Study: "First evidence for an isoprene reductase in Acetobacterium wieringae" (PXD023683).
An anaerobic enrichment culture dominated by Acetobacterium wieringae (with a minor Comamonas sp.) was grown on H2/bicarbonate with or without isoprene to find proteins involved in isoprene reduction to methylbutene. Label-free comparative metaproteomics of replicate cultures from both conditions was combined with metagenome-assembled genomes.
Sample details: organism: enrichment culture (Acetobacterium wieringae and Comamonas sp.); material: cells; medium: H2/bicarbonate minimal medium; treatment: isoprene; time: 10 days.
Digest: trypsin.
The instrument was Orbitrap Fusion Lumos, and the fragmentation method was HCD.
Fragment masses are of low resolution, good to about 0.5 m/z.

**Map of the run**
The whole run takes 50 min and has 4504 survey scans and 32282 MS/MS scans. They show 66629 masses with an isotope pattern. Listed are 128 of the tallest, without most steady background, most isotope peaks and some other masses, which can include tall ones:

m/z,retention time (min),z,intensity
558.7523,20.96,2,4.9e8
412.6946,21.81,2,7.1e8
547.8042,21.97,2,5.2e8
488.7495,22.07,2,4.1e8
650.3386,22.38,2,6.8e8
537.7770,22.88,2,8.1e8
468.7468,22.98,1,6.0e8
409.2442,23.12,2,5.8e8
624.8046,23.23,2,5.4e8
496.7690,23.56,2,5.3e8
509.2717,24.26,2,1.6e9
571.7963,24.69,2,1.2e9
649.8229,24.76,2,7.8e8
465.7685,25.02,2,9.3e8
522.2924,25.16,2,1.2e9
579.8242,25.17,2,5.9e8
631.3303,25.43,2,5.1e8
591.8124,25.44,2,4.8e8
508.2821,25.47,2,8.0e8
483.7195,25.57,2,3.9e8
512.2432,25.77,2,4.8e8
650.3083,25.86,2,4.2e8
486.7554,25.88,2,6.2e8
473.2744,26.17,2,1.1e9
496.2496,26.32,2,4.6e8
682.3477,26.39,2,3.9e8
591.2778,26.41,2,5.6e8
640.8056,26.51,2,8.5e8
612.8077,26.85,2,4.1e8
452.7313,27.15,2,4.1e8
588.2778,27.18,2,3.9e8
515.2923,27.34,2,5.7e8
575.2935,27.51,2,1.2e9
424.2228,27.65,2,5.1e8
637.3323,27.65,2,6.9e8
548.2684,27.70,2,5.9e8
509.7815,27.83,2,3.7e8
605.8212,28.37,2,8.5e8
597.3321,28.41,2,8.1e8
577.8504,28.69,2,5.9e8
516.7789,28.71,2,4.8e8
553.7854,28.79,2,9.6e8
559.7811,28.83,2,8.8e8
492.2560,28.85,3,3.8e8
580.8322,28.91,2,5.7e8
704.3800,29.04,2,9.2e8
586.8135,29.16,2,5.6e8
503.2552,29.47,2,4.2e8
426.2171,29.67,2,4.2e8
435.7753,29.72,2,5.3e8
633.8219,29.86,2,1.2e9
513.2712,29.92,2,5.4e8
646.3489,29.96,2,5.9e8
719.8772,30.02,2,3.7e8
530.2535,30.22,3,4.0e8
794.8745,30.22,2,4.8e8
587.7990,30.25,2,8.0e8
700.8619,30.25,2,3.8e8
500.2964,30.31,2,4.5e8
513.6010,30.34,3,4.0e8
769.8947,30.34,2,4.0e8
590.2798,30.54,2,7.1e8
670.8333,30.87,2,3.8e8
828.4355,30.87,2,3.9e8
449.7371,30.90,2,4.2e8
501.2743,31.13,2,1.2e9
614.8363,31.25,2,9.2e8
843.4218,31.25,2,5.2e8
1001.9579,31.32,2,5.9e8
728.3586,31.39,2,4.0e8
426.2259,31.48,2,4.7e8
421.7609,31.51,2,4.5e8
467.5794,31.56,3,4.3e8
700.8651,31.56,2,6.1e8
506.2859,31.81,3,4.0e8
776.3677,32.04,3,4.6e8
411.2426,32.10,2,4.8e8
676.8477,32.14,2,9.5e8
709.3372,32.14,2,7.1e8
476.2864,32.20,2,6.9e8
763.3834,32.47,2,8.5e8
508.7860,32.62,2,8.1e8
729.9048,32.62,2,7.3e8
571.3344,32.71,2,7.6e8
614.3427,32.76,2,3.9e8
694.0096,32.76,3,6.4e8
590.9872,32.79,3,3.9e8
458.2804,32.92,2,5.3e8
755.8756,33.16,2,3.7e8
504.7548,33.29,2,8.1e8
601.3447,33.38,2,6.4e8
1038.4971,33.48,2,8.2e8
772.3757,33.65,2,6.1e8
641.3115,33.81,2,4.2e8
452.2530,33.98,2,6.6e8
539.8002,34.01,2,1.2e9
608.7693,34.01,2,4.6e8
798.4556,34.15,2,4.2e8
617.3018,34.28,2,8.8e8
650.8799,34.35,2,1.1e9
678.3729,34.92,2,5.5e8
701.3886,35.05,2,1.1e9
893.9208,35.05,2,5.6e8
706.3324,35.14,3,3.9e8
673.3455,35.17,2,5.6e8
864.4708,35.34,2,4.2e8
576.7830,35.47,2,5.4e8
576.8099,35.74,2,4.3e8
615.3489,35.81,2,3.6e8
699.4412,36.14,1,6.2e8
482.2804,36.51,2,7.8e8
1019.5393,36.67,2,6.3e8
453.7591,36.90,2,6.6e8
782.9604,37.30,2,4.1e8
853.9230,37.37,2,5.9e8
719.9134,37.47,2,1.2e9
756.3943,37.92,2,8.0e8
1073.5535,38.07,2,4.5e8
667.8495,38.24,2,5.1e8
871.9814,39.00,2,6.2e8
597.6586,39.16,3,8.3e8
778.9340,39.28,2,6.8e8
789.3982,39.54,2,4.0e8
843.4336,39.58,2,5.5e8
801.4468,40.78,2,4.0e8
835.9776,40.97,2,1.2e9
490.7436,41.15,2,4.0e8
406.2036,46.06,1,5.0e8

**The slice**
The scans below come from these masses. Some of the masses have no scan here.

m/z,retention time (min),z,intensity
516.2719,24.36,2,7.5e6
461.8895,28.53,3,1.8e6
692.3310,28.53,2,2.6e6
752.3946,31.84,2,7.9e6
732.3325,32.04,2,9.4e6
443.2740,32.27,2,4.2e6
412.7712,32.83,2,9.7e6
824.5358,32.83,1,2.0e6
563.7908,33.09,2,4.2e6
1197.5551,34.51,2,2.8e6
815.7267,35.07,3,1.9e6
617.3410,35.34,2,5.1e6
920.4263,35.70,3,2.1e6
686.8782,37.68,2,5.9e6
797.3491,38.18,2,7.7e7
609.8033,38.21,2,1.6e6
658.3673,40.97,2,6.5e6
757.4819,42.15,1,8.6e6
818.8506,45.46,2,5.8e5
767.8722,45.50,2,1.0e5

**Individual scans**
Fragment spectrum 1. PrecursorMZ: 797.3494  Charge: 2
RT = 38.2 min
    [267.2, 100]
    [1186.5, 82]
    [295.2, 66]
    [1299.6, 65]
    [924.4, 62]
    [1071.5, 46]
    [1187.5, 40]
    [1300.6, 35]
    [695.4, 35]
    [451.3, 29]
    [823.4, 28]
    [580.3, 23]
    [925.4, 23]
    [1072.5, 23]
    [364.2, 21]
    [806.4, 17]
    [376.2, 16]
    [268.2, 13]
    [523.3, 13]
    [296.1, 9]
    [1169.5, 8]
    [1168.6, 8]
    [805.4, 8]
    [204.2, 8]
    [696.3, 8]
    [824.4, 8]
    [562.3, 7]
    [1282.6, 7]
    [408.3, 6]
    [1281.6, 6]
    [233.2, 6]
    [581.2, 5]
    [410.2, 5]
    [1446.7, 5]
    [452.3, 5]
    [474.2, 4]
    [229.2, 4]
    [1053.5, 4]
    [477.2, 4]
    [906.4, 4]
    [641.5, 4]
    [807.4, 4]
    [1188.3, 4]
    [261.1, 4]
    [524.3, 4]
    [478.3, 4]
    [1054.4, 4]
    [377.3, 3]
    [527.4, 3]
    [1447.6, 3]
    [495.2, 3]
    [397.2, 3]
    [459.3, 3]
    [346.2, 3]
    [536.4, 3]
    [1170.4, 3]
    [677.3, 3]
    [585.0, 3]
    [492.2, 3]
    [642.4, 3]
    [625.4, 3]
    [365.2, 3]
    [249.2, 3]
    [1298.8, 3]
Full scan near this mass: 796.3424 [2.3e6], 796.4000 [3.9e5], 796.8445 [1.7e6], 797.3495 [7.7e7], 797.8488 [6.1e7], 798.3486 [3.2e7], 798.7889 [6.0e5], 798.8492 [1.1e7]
Peak identities: y2 at 204.2 | y3 at 364.2 | y4 at 451.3 | y5 at 580.3 | y6 at 695.4 | y7 at 823.4 | y8 at 924.4 | y9 at 1071.5 | y9++ at 536.4 | y10 at 1186.5 | y11 at 1299.6 | y12 at 1446.7 | b2 at 295.2 | b3 at 408.3 | b4 at 523.3 | b12 at 1447.6 | y3-H2O at 346.2 | y5-H2O at 562.3 | y6-H2O at 677.3 | y7-H2O at 805.4 | y7-NH3 at 806.4 | y8-H2O at 906.4 | y9-H2O at 1053.5 | y10-H2O at 1168.6 | y10-NH3 at 1169.5 | y11-H2O at 1281.6 | y11-NH3 at 1282.6 | a2 at 267.2 | a4 at 495.2 | y3 isotope at 365.2 | y4 isotope at 452.3 | b4 isotope at 524.3 | y5 isotope at 581.2 | y6 isotope at 696.3 | y7-NH3 isotope at 807.4 | y7 isotope at 824.4 | y8 isotope at 925.4 | y9 isotope at 1072.5 | y10-NH3 isotope at 1170.4 | y10 isotope at 1187.5 | y11 isotope at 1300.6
Ranked matches:
1. FFLDFTQDESC[Carbamidomethyl]GK [99%]

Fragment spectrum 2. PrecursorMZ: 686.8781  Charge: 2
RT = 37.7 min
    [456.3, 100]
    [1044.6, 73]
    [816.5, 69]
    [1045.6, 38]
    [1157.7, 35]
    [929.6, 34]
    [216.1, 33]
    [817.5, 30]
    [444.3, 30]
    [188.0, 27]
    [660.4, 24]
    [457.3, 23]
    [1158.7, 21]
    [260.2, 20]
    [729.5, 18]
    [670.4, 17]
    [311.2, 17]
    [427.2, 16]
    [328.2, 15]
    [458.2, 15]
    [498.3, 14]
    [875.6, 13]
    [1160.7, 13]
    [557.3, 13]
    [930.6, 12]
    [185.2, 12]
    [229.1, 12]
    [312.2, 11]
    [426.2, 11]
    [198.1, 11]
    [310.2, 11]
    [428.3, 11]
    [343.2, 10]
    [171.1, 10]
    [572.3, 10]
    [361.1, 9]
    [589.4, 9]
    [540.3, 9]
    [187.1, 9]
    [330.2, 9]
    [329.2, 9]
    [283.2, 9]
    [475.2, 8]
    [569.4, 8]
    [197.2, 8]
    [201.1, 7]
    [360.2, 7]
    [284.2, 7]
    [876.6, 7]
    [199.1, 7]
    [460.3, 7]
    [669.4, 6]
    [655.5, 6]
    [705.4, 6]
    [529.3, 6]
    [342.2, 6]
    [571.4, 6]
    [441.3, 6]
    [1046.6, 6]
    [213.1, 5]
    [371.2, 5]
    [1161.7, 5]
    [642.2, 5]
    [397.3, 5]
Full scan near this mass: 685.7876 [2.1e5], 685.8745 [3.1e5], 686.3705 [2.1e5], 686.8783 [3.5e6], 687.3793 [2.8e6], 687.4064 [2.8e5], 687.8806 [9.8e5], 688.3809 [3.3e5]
Peak identities: y2 at 260.2 | y4 at 456.3 | y5 at 569.4 | y6 at 729.5 | y7 at 816.5 | y8 at 929.6 | y9 at 1044.6 | y10 at 1157.7 | b2 at 216.1 | b3 at 329.2 | b4 at 444.3 | b5 at 557.3 | y3-NH3 at 342.2 | b2-H2O at 198.1 | b3-H2O at 311.2 | b4-H2O at 426.2 | b4-NH3 at 427.2 | b5-NH3 at 540.3 | a2 at 188.0 | a5 at 529.3 | y4 isotope at 457.3 | y7 isotope at 817.5 | y8 isotope at 930.6 | y9 isotope at 1045.6 | y10 isotope at 1158.7
Ranked matches:
1. NTLDISC[Carbamidomethyl]IPVLK [99%]

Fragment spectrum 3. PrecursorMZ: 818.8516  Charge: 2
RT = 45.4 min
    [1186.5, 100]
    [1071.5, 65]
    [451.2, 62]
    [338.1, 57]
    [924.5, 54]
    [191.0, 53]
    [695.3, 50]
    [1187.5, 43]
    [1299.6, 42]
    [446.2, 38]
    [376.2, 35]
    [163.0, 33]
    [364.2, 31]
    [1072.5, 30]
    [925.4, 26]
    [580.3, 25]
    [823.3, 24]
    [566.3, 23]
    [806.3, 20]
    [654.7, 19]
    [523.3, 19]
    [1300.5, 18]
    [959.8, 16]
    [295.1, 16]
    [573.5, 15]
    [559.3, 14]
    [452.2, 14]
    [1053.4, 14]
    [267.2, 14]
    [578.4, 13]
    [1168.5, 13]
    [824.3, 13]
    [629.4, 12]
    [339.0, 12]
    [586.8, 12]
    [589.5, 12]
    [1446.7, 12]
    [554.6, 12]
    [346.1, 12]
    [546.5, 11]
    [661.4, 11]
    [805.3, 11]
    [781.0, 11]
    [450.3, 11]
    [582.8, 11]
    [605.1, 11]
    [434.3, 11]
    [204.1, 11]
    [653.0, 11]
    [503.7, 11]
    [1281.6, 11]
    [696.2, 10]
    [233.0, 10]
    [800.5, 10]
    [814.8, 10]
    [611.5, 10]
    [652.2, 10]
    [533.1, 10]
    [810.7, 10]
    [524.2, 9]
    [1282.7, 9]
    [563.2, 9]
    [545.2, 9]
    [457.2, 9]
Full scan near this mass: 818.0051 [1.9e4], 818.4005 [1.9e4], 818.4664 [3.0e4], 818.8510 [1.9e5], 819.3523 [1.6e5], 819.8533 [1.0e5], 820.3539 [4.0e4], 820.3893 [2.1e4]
Against scan 1, this peptide measures about 43.00 Da heavier. The peaks in common include scan 1's y5, y6, y7, y8, y9, y10, y11 and y12. Moved by the same mass: that scan's b2 to 338.1, b4 to 566.3.
Peak identities: y2 at 204.1 | y3 at 364.2 | y5 at 580.3 | y6 at 695.3 | y7 at 823.3 | y8 at 924.5 | y9 at 1071.5 | y10 at 1186.5 | y11 at 1299.6 | y12 at 1446.7 | b1 at 191.0 | b2 at 338.1 | b4 at 566.3 | y3-H2O at 346.1 | y5-NH3 at 563.2 | y7-H2O at 805.3 | y7-NH3 at 806.3 | a1 at 163.0 | y4-NH3 or b3-NH3 at 434.3 | y4 or b3 at 451.2 | b9-H2O or y10-H2O at 1168.5 | y6 isotope at 696.2 | y7 isotope at 824.3 | y9 isotope at 1072.5 | y10 isotope at 1187.5 | y11 isotope at 1300.5
Ranked matches:
1. [Carbamyl]-FFLDFTQDESC[Carbamidomethyl]GK [85%]

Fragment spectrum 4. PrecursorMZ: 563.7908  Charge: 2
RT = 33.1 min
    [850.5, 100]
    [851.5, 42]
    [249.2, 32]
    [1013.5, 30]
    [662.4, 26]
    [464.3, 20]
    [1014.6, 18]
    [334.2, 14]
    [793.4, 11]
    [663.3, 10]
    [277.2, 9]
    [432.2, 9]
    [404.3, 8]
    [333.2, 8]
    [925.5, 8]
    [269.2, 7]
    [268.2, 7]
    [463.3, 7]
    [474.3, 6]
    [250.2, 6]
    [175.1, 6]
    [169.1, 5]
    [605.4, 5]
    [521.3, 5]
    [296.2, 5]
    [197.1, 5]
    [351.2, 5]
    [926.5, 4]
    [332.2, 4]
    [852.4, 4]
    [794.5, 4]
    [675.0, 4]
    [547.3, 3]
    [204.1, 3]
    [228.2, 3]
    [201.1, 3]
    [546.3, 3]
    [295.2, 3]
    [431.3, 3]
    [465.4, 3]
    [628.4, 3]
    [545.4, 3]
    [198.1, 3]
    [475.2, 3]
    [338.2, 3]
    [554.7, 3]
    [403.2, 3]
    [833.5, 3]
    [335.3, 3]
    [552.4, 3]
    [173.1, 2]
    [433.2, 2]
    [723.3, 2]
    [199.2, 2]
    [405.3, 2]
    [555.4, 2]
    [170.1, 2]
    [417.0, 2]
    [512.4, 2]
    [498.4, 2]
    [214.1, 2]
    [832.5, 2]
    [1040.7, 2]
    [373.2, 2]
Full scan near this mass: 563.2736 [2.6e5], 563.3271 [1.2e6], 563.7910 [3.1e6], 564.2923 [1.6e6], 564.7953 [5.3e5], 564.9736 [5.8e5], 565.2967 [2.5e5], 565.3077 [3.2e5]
Peak identities: y1 at 175.1 | y3 at 373.2 | y4 at 474.3 | y5 at 605.4 | y6 at 662.4 | y7 at 793.4 | y8 at 850.5 | y9 at 1013.5 | b2 at 277.2 | b3 at 334.2 | y8-H2O at 832.5 | a2 at 249.2 | y6 isotope at 663.3 | y7 isotope at 794.5 | y8 isotope at 851.5 | y9 isotope at 1014.6
Ranked matches:
1. IYGMGMTVVR [99%]

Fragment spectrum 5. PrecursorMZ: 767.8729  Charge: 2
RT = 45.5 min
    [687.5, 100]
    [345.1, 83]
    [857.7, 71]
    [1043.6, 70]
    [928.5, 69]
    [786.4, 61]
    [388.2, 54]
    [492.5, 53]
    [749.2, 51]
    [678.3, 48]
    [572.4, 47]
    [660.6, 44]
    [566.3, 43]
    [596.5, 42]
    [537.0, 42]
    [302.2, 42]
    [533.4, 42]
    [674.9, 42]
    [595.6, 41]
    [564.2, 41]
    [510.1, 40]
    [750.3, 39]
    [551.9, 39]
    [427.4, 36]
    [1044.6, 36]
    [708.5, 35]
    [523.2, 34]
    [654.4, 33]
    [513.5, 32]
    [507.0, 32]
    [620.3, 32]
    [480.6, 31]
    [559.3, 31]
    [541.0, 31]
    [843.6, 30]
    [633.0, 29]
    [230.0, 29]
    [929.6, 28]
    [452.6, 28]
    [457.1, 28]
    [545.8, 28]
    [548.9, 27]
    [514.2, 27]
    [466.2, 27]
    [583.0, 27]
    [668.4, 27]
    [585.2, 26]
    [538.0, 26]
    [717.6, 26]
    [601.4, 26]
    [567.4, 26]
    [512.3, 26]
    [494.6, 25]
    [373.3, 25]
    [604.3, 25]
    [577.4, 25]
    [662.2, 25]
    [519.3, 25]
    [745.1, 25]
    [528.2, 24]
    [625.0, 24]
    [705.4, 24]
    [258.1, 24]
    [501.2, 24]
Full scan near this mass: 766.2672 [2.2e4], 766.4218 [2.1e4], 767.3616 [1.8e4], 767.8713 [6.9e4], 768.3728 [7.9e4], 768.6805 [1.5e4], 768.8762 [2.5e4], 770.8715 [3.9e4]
Peak identities: y3 at 388.2 | y4 at 501.2 | y5 at 572.4 | y6 at 687.5 | y7 at 786.4 | y8 at 857.7 | y9 at 928.5 | y10 at 1043.6 | b2 at 230.0 | b3 at 345.1 | b6 at 678.3 | b7 at 749.2 | y2-NH3 at 258.1 | y9 isotope at 929.6 | y10 isotope at 1044.6
Ranked matches:
1. [Carbamyl]-ADDFDAAVDALLQK [60%]

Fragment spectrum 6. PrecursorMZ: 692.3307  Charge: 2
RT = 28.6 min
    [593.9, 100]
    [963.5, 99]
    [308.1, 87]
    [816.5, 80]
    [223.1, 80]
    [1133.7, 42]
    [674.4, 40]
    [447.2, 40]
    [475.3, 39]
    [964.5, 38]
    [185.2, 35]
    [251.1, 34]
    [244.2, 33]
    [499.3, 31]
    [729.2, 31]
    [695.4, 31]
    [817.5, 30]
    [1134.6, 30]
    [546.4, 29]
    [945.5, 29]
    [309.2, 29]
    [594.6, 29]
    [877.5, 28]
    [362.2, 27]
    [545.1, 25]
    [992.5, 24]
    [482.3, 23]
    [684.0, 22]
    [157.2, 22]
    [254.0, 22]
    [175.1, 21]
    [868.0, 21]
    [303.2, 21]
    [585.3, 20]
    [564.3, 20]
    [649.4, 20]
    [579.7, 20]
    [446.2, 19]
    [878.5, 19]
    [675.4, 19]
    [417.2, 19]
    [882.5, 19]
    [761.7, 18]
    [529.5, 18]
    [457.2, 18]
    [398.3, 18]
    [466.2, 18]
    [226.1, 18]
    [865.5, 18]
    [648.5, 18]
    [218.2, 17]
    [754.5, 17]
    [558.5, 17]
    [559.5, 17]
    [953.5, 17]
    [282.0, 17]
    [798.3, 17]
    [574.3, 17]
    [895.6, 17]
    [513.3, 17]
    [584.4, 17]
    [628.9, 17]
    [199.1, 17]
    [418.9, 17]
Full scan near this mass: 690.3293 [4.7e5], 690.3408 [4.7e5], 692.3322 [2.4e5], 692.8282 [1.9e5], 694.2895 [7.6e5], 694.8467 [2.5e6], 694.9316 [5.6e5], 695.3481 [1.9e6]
Peak identities: y4 at 362.2 | y5 at 499.3 | y7 at 729.2 | y8 at 816.5 | y9 at 963.5 | y11 at 1133.7 | b2 at 251.1 | b3 at 308.1 | a2 at 223.1 | y9++ or y5-NH3 at 482.3 | y8 isotope at 817.5 | y9 isotope at 964.5 | y11 isotope at 1134.6
Ranked matches:
1. SYGIFSTEHGASK [99%]

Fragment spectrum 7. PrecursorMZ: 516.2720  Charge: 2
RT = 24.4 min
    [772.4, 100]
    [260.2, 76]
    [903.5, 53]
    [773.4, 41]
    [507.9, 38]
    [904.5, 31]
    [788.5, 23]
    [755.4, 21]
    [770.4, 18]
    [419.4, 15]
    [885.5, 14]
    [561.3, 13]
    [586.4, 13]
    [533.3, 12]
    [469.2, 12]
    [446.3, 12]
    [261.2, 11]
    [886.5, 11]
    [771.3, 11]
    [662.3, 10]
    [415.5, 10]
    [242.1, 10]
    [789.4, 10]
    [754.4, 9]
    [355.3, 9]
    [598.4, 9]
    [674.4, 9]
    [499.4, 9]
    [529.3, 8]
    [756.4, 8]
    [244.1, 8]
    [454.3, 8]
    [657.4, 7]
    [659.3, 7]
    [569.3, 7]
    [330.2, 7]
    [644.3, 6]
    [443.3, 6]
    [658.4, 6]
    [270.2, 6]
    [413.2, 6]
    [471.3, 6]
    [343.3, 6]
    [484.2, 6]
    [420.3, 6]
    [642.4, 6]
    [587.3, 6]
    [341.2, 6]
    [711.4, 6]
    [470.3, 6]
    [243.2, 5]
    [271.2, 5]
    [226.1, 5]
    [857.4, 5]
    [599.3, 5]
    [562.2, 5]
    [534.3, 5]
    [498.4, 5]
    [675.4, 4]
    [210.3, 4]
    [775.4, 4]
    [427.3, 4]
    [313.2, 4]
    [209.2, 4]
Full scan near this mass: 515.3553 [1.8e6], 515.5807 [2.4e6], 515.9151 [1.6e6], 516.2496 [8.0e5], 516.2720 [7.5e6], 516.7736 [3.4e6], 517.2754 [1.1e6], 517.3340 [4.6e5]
Peak identities: y2 at 260.2 | y4 at 446.3 | y5 at 561.3 | y6 at 674.4 | y7 at 788.5 | y8 at 903.5 | b2 at 244.1 | b4 at 471.3 | b5 at 586.4 | b7 at 772.4 | b8 at 885.5 | y2-H2O at 242.1 | b2-H2O at 226.1 | b3-NH3 at 341.2 | b4-NH3 at 454.3 | b5-NH3 at 569.3 | b7-H2O at 754.4 | b7-NH3 at 755.4 | a3 at 330.2 | y5 isotope at 562.2 | b5 isotope at 587.3 | y6 isotope at 675.4 | b7-NH3 isotope at 756.4 | b7 isotope at 773.4 | y7 isotope at 789.4 | y8 isotope at 904.5
Ranked matches:
1. KDNLDADIK [99%]

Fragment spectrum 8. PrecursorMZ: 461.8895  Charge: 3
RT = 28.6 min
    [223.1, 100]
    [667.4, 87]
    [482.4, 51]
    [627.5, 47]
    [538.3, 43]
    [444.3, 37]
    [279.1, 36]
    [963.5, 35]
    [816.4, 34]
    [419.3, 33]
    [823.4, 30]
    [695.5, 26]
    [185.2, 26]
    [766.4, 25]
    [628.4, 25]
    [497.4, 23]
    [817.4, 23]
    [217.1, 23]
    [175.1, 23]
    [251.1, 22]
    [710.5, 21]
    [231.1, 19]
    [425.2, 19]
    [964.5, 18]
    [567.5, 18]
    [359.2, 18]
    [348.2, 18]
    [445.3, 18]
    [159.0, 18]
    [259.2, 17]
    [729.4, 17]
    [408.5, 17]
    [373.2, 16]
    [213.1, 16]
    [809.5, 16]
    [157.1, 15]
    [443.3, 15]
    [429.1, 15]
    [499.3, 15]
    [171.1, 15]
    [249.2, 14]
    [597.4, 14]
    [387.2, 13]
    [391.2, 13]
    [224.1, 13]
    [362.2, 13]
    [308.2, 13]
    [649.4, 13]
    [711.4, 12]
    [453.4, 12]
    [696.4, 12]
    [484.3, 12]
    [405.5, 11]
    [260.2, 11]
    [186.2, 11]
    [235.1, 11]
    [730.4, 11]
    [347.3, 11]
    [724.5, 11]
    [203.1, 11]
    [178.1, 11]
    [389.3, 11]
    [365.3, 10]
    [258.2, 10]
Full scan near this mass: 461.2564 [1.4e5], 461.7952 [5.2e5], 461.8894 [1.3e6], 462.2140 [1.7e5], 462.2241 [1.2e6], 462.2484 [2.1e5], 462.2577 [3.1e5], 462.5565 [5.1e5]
The same neutral mass as scan 6, at another charge and at about the same time. Shared peaks include scan 6's b2, b3, y4, y5, y7, y8 and y9.
Peak identities: y4 at 362.2 | y5 at 499.3 | y7 at 729.4 | y7++ at 365.3 | y8 at 816.4 | y9 at 963.5 | y9++ at 482.4 | y11++ at 567.5 | b2 at 251.1 | b3 at 308.2 | b8++ at 443.3 | y2-NH3 at 217.1 | a2 at 223.1 | y9 isotope at 964.5
Ranked matches:
1. SYGIFSTEHGASK [99%]

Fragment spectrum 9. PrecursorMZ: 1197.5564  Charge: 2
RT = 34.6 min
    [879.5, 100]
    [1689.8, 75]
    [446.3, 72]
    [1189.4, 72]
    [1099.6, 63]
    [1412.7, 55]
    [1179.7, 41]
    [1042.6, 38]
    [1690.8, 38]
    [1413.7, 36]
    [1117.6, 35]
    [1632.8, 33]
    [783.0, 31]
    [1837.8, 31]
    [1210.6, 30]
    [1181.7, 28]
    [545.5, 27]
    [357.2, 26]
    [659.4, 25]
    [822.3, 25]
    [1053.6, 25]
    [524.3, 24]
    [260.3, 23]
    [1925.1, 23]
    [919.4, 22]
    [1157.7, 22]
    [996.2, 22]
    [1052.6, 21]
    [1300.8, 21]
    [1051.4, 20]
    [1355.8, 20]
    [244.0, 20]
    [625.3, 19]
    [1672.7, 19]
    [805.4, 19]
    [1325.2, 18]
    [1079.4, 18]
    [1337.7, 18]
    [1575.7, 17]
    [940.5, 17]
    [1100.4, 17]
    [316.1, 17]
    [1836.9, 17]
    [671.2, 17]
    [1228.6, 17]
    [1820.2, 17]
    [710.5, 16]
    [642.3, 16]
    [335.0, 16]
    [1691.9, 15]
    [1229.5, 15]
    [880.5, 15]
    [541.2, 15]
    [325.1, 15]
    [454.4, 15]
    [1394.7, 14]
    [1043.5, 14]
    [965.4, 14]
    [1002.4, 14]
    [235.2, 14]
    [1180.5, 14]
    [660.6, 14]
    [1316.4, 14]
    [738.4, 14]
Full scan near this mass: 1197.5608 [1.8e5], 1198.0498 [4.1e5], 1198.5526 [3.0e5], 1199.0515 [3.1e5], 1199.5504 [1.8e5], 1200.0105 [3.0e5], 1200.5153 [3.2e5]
Peak identities: y2 at 260.3 | y4 at 446.3 | y5 at 545.5 | y6 at 659.4 | y8 at 879.5 | y9 at 1042.6 | y10 at 1099.6 | y12 at 1355.8 | y13 at 1412.7 | y14 at 1575.7 | y15 at 1632.8 | y16 at 1689.8 | y17 at 1836.9 | b3 at 357.2 | y6-NH3 at 642.3 | y7-NH3 at 805.4 | y11-NH3 at 1210.6 | y12-H2O at 1337.7 | y13-H2O at 1394.7 | b4-NH3 at 454.4 | b5-NH3 at 541.2 | b9-NH3 at 965.4 | y6 isotope at 660.6 | y8 isotope at 880.5 | y9 isotope at 1043.5 | y13 isotope at 1413.7 | y16 isotope at 1690.8
Ranked matches:
1. QDLNSFGGYGQQGYGYNVGELK [99%]

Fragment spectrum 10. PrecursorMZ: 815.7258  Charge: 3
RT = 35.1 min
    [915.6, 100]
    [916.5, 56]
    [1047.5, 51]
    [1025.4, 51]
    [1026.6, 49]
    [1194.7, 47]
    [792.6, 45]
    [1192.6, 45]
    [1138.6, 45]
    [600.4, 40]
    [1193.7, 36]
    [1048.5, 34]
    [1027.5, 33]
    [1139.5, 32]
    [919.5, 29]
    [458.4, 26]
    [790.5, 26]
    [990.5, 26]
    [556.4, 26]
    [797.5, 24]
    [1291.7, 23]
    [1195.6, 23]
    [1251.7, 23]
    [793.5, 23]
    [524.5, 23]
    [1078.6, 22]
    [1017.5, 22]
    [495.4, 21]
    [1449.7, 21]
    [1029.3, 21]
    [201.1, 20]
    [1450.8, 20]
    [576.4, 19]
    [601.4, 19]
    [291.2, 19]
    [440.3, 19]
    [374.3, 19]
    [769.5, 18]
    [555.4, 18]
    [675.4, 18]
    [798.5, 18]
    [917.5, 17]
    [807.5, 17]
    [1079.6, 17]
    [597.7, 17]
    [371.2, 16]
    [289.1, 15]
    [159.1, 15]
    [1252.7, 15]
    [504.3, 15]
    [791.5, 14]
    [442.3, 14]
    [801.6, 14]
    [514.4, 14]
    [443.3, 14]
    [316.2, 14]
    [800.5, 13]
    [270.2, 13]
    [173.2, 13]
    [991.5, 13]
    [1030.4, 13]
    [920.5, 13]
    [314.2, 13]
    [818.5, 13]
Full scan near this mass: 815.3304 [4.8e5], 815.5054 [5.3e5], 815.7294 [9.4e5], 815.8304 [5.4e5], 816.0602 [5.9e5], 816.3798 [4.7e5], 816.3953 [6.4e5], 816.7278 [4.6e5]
Peak identities: y3 at 374.3 | y5 at 576.4 | y6 at 675.4 | y7 at 790.5 | y8 at 919.5 | y9 at 990.5 | y10 at 1047.5 | y10++ at 524.5 | y11 at 1194.7 | y21++ at 1029.3 | b1 at 159.1 | b7++ at 316.2 | b11 at 1025.4 | b12 at 1138.6 | b13 at 1251.7 | b3-H2O at 371.2 | y7 isotope at 791.5 | y8 isotope at 920.5 | y9 isotope at 991.5 | y10 isotope at 1048.5 | b12 isotope at 1139.5 | y11 isotope at 1195.6 | b13 isotope at 1252.7
Ranked matches:
1. [Carbamyl]-DTEGGAGHGSLIIFGAEDVSDAKR [50%]

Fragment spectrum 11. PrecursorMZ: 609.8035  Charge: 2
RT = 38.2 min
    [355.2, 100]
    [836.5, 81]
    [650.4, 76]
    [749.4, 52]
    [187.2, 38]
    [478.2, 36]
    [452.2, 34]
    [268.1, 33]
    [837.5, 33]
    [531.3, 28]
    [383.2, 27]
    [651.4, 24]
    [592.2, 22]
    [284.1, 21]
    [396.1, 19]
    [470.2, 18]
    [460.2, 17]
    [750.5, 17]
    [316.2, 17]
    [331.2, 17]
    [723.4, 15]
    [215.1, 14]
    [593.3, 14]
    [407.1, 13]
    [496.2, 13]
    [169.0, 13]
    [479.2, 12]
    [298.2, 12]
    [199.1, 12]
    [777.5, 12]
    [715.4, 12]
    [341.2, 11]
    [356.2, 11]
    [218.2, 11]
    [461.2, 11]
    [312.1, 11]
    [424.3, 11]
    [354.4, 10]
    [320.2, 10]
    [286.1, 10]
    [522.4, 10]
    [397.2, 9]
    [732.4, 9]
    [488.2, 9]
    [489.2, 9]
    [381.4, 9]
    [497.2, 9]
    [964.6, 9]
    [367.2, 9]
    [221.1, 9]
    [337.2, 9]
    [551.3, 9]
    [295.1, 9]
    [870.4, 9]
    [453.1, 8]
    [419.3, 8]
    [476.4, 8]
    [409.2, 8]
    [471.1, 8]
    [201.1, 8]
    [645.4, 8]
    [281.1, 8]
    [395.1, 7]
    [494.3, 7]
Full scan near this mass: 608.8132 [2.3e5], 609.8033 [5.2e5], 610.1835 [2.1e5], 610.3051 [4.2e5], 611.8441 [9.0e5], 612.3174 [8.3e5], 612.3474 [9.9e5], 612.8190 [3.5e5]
Peak identities: y2 at 218.2 | y3 at 331.2 | y4 at 478.2 | y5 at 593.3 | y6 at 650.4 | y7 at 749.4 | y8 at 836.5 | b2 at 169.0 | b3 at 284.1 | b4 at 383.2 | b5 at 470.2 | y2-NH3 at 201.1 | y7-NH3 at 732.4 | b5-H2O at 452.2 | b6-H2O at 551.3 | b9-H2O at 870.4 | a4 at 355.2 | b5 isotope at 471.1 | y4 isotope at 479.2 | y6 isotope at 651.4 | y7 isotope at 750.5 | y8 isotope at 837.5
Ranked matches:
1. [Gln->pyro-Glu]-QGDVSVGDFLAK [99%]

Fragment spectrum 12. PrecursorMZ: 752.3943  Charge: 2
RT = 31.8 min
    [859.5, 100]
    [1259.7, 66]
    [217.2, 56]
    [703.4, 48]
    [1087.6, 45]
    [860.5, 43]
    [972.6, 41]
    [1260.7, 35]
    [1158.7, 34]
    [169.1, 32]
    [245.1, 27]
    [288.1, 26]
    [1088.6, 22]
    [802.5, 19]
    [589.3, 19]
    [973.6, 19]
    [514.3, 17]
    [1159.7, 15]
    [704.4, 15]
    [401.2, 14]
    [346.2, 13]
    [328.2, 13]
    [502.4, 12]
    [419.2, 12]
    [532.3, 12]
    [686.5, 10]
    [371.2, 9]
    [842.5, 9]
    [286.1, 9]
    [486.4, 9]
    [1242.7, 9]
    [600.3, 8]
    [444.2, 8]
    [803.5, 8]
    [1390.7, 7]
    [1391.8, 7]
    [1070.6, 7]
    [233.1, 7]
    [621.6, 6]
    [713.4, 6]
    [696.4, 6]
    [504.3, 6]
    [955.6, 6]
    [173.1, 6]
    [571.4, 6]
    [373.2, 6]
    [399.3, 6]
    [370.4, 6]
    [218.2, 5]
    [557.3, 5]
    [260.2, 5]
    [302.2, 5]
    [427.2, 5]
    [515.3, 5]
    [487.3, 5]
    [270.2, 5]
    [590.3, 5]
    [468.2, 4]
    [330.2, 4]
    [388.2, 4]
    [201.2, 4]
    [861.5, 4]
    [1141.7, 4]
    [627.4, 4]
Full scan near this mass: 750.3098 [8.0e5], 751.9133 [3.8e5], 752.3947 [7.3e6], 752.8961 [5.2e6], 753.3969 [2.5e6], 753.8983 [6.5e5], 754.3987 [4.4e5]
Peak identities: y2 at 260.2 | y3 at 388.2 | y4 at 502.4 | y5 at 589.3 | y6 at 703.4 | y7 at 802.5 | y8 at 859.5 | y9 at 972.6 | y10 at 1087.6 | y11 at 1158.7 | y12 at 1259.7 | y13 at 1390.7 | b2 at 245.1 | b3 at 346.2 | b5 at 532.3 | y3-H2O at 370.4 | y3-NH3 at 371.2 | y5-H2O at 571.4 | y8-NH3 at 842.5 | y9-NH3 at 955.6 | y10-NH3 at 1070.6 | y11-NH3 at 1141.7 | y12-NH3 at 1242.7 | b3-H2O at 328.2 | b4-H2O at 399.3 | b5-H2O at 514.3 | b6-H2O at 627.4 | a2 at 217.2 | a5 at 504.3 | y5 isotope at 590.3 | y6 isotope at 704.4 | y7 isotope at 803.5 | y8 isotope at 860.5 | y9 isotope at 973.6 | y10 isotope at 1088.6 | y11 isotope at 1159.7 | y12 isotope at 1260.7 | y13 isotope at 1391.8
Ranked matches:
1. IMTADLGVNSNQLK [99%]

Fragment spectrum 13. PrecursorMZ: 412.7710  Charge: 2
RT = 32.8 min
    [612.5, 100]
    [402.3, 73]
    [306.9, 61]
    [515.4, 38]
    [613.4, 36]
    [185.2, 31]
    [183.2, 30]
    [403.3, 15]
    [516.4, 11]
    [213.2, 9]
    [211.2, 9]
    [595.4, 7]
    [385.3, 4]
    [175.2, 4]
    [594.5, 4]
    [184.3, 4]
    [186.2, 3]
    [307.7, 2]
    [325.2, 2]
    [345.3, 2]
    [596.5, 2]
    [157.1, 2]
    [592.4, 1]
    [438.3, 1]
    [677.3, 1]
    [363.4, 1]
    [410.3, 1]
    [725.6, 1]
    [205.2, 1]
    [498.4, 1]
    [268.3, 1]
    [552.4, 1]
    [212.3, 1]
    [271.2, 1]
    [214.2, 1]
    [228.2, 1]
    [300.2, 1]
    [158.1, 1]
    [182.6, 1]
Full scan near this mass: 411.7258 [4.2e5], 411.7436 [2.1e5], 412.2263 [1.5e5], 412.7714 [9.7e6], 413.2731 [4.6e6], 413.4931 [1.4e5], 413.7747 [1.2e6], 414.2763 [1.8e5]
Peak identities: y1 at 175.2 | y4 at 402.3 | y5 at 515.4 | y6 at 612.5 | y6++ at 306.9 | b2 at 213.2 | y4-NH3 at 385.3 | y6-H2O at 594.5 | y6-NH3 at 595.4 | a2 at 185.2 | y4 isotope at 403.3 | y5 isotope at 516.4 | y6-NH3 isotope at 596.5 | y6 isotope at 613.4
Ranked matches:
1. VLPIGGLR [95%]

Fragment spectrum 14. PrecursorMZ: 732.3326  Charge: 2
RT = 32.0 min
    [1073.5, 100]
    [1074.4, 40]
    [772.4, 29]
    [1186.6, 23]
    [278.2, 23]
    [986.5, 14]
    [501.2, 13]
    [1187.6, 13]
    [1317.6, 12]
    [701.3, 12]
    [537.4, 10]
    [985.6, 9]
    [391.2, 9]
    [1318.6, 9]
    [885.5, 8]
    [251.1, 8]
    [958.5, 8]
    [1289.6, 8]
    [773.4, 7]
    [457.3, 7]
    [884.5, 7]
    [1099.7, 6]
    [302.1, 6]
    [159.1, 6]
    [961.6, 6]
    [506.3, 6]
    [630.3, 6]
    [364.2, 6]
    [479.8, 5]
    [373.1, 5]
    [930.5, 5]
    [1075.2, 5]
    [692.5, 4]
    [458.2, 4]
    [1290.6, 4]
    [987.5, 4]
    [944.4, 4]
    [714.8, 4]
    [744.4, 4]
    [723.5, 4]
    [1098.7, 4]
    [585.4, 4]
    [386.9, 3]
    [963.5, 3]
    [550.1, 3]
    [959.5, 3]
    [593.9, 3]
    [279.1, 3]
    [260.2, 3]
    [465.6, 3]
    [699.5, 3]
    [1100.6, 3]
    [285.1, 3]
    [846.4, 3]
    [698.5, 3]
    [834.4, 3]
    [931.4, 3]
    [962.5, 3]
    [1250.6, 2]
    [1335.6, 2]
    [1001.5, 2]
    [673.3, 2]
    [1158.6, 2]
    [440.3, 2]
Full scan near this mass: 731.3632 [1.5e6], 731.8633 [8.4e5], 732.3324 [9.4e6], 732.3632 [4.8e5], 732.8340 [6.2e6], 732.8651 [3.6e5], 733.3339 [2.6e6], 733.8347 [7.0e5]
Peak identities: y2 at 278.2 | y3 at 391.2 | y4 at 506.3 | y5 at 692.5 | y7 at 834.4 | y8 at 963.5 | y11 at 1250.6 | b5 at 501.2 | b6 at 630.3 | b7 at 701.3 | b8 at 772.4 | b9 at 958.5 | b10 at 1073.5 | b10++ at 537.4 | b11 at 1186.6 | b12 at 1317.6 | y2-H2O at 260.2 | a7 at 673.3 | a8 at 744.4 | a12 at 1289.6 | parent-H2O++ at 723.5 | immonium W at 159.1 | b8 isotope at 773.4 | b9 isotope at 959.5 | b10 isotope at 1074.4 | b11 isotope at 1187.6 | b12 isotope at 1318.6
Ranked matches:
1. GRDGDEAAWDIMK [99%]

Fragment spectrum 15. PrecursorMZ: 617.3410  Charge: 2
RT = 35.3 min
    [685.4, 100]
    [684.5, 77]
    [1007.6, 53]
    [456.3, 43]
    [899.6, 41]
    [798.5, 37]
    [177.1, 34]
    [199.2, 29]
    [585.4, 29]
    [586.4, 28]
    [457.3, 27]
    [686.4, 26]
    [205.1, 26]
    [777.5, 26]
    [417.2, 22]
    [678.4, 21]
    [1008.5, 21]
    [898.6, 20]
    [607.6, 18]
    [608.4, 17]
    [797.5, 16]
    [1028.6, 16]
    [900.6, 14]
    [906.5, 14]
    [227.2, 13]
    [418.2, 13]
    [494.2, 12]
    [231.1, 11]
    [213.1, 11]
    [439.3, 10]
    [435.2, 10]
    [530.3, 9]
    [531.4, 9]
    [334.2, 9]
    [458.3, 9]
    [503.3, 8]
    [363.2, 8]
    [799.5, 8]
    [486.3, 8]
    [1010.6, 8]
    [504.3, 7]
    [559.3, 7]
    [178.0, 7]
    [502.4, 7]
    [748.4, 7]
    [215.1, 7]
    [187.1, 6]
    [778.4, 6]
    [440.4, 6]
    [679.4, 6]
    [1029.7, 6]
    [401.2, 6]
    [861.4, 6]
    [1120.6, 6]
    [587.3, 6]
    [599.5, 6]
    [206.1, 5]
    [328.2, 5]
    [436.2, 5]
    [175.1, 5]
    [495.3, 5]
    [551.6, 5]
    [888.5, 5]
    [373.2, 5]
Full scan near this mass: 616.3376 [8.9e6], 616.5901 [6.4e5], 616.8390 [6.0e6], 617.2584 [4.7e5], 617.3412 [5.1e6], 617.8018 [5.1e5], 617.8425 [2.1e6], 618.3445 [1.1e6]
Peak identities: y3 at 363.2 | y4 at 494.2 | y6 at 678.4 | y7 at 777.5 | y8 at 906.5 | y9 at 1007.6 | y10 at 1120.6 | b2 at 227.2 | b3 at 328.2 | b4 at 457.3 | y8-H2O at 888.5 | b4-H2O at 439.3 | a2 at 199.2 | a6 at 599.5 | b4 isotope at 458.3 | y4 isotope at 495.3 | y6 isotope at 679.4 | y7 isotope at 778.4 | y9 isotope at 1008.5
Ranked matches:
1. LLTEVALMTDK [99%]

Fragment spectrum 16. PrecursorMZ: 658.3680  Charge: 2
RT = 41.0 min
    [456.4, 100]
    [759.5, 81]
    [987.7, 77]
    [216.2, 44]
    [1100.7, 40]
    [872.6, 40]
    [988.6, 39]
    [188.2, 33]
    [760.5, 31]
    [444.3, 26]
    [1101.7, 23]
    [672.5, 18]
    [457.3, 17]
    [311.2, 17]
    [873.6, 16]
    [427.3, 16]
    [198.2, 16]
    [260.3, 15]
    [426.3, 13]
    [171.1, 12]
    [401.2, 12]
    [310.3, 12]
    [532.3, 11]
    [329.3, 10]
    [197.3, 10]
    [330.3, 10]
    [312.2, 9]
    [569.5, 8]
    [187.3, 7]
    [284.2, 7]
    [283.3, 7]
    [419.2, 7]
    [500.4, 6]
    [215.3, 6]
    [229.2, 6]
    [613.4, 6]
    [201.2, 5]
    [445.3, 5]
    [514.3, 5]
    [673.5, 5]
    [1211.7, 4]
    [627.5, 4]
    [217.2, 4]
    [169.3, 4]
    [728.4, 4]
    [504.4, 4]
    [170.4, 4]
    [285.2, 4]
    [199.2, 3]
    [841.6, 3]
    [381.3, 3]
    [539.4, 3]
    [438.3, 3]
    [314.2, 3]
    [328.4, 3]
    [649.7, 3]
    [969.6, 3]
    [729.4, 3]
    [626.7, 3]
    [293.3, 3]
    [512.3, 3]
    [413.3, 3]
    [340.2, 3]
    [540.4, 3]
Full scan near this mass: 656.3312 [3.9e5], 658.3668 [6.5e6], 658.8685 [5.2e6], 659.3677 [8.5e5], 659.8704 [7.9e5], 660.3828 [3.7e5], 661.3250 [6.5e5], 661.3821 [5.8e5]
Against scan 2, the neutral mass is about 57.02 Da lighter. Recurring here: scan 2's b2, b3, b4, y2, y4 and y5. Shifted by that mass: that scan's y6 to 672.5, y7 to 759.5, y8 to 872.6, y9 to 987.7, y10 to 1100.7.
Peak identities: y2 at 260.3 | y4 at 456.4 | y5 at 569.5 | y6 at 672.5 | y7 at 759.5 | y8 at 872.6 | y9 at 987.7 | y10 at 1100.7 | b2 at 216.2 | b3 at 329.3 | b4 at 444.3 | y4-H2O at 438.3 | y9-H2O at 969.6 | b2-H2O at 198.2 | b3-H2O at 311.2 | b4-H2O at 426.3 | b4-NH3 at 427.3 | b5-H2O at 539.4 | b6-NH3 at 627.5 | a2 at 188.2 | b4 isotope at 445.3 | y4 isotope at 457.3 | y6 isotope at 673.5 | y7 isotope at 760.5 | y8 isotope at 873.6 | y9 isotope at 988.6 | y10 isotope at 1101.7
Ranked matches:
1. NTLDISCIPVLK [99%]

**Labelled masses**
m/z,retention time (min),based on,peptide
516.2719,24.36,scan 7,KDNLDADIK
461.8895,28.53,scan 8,SYGIFSTEHGASK
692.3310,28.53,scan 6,SYGIFSTEHGASK
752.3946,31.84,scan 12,IMTADLGVNSNQLK
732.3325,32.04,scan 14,GRDGDEAAWDIMK
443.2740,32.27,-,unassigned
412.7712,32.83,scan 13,VLPIGGLR
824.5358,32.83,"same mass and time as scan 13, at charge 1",VLPIGGLR
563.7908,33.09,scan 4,IYGMGMTVVR
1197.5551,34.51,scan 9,QDLNSFGGYGQQGYGYNVGELK
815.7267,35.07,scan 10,[Carbamyl]-DTEGGAGHGSLIIFGAEDVSDAKR (only a guess)
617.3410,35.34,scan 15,LLTEVALMTDK
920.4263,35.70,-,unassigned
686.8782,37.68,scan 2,NTLDISC[Carbamidomethyl]IPVLK
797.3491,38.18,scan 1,FFLDFTQDESC[Carbamidomethyl]GK
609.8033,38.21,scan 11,[Gln->pyro-Glu]-QGDVSVGDFLAK
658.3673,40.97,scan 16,NTLDISCIPVLK
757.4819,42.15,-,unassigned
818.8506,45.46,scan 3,[Carbamyl]-FFLDFTQDESC[Carbamidomethyl]GK
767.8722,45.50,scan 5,[Carbamyl]-ADDFDAAVDALLQK (uncertain)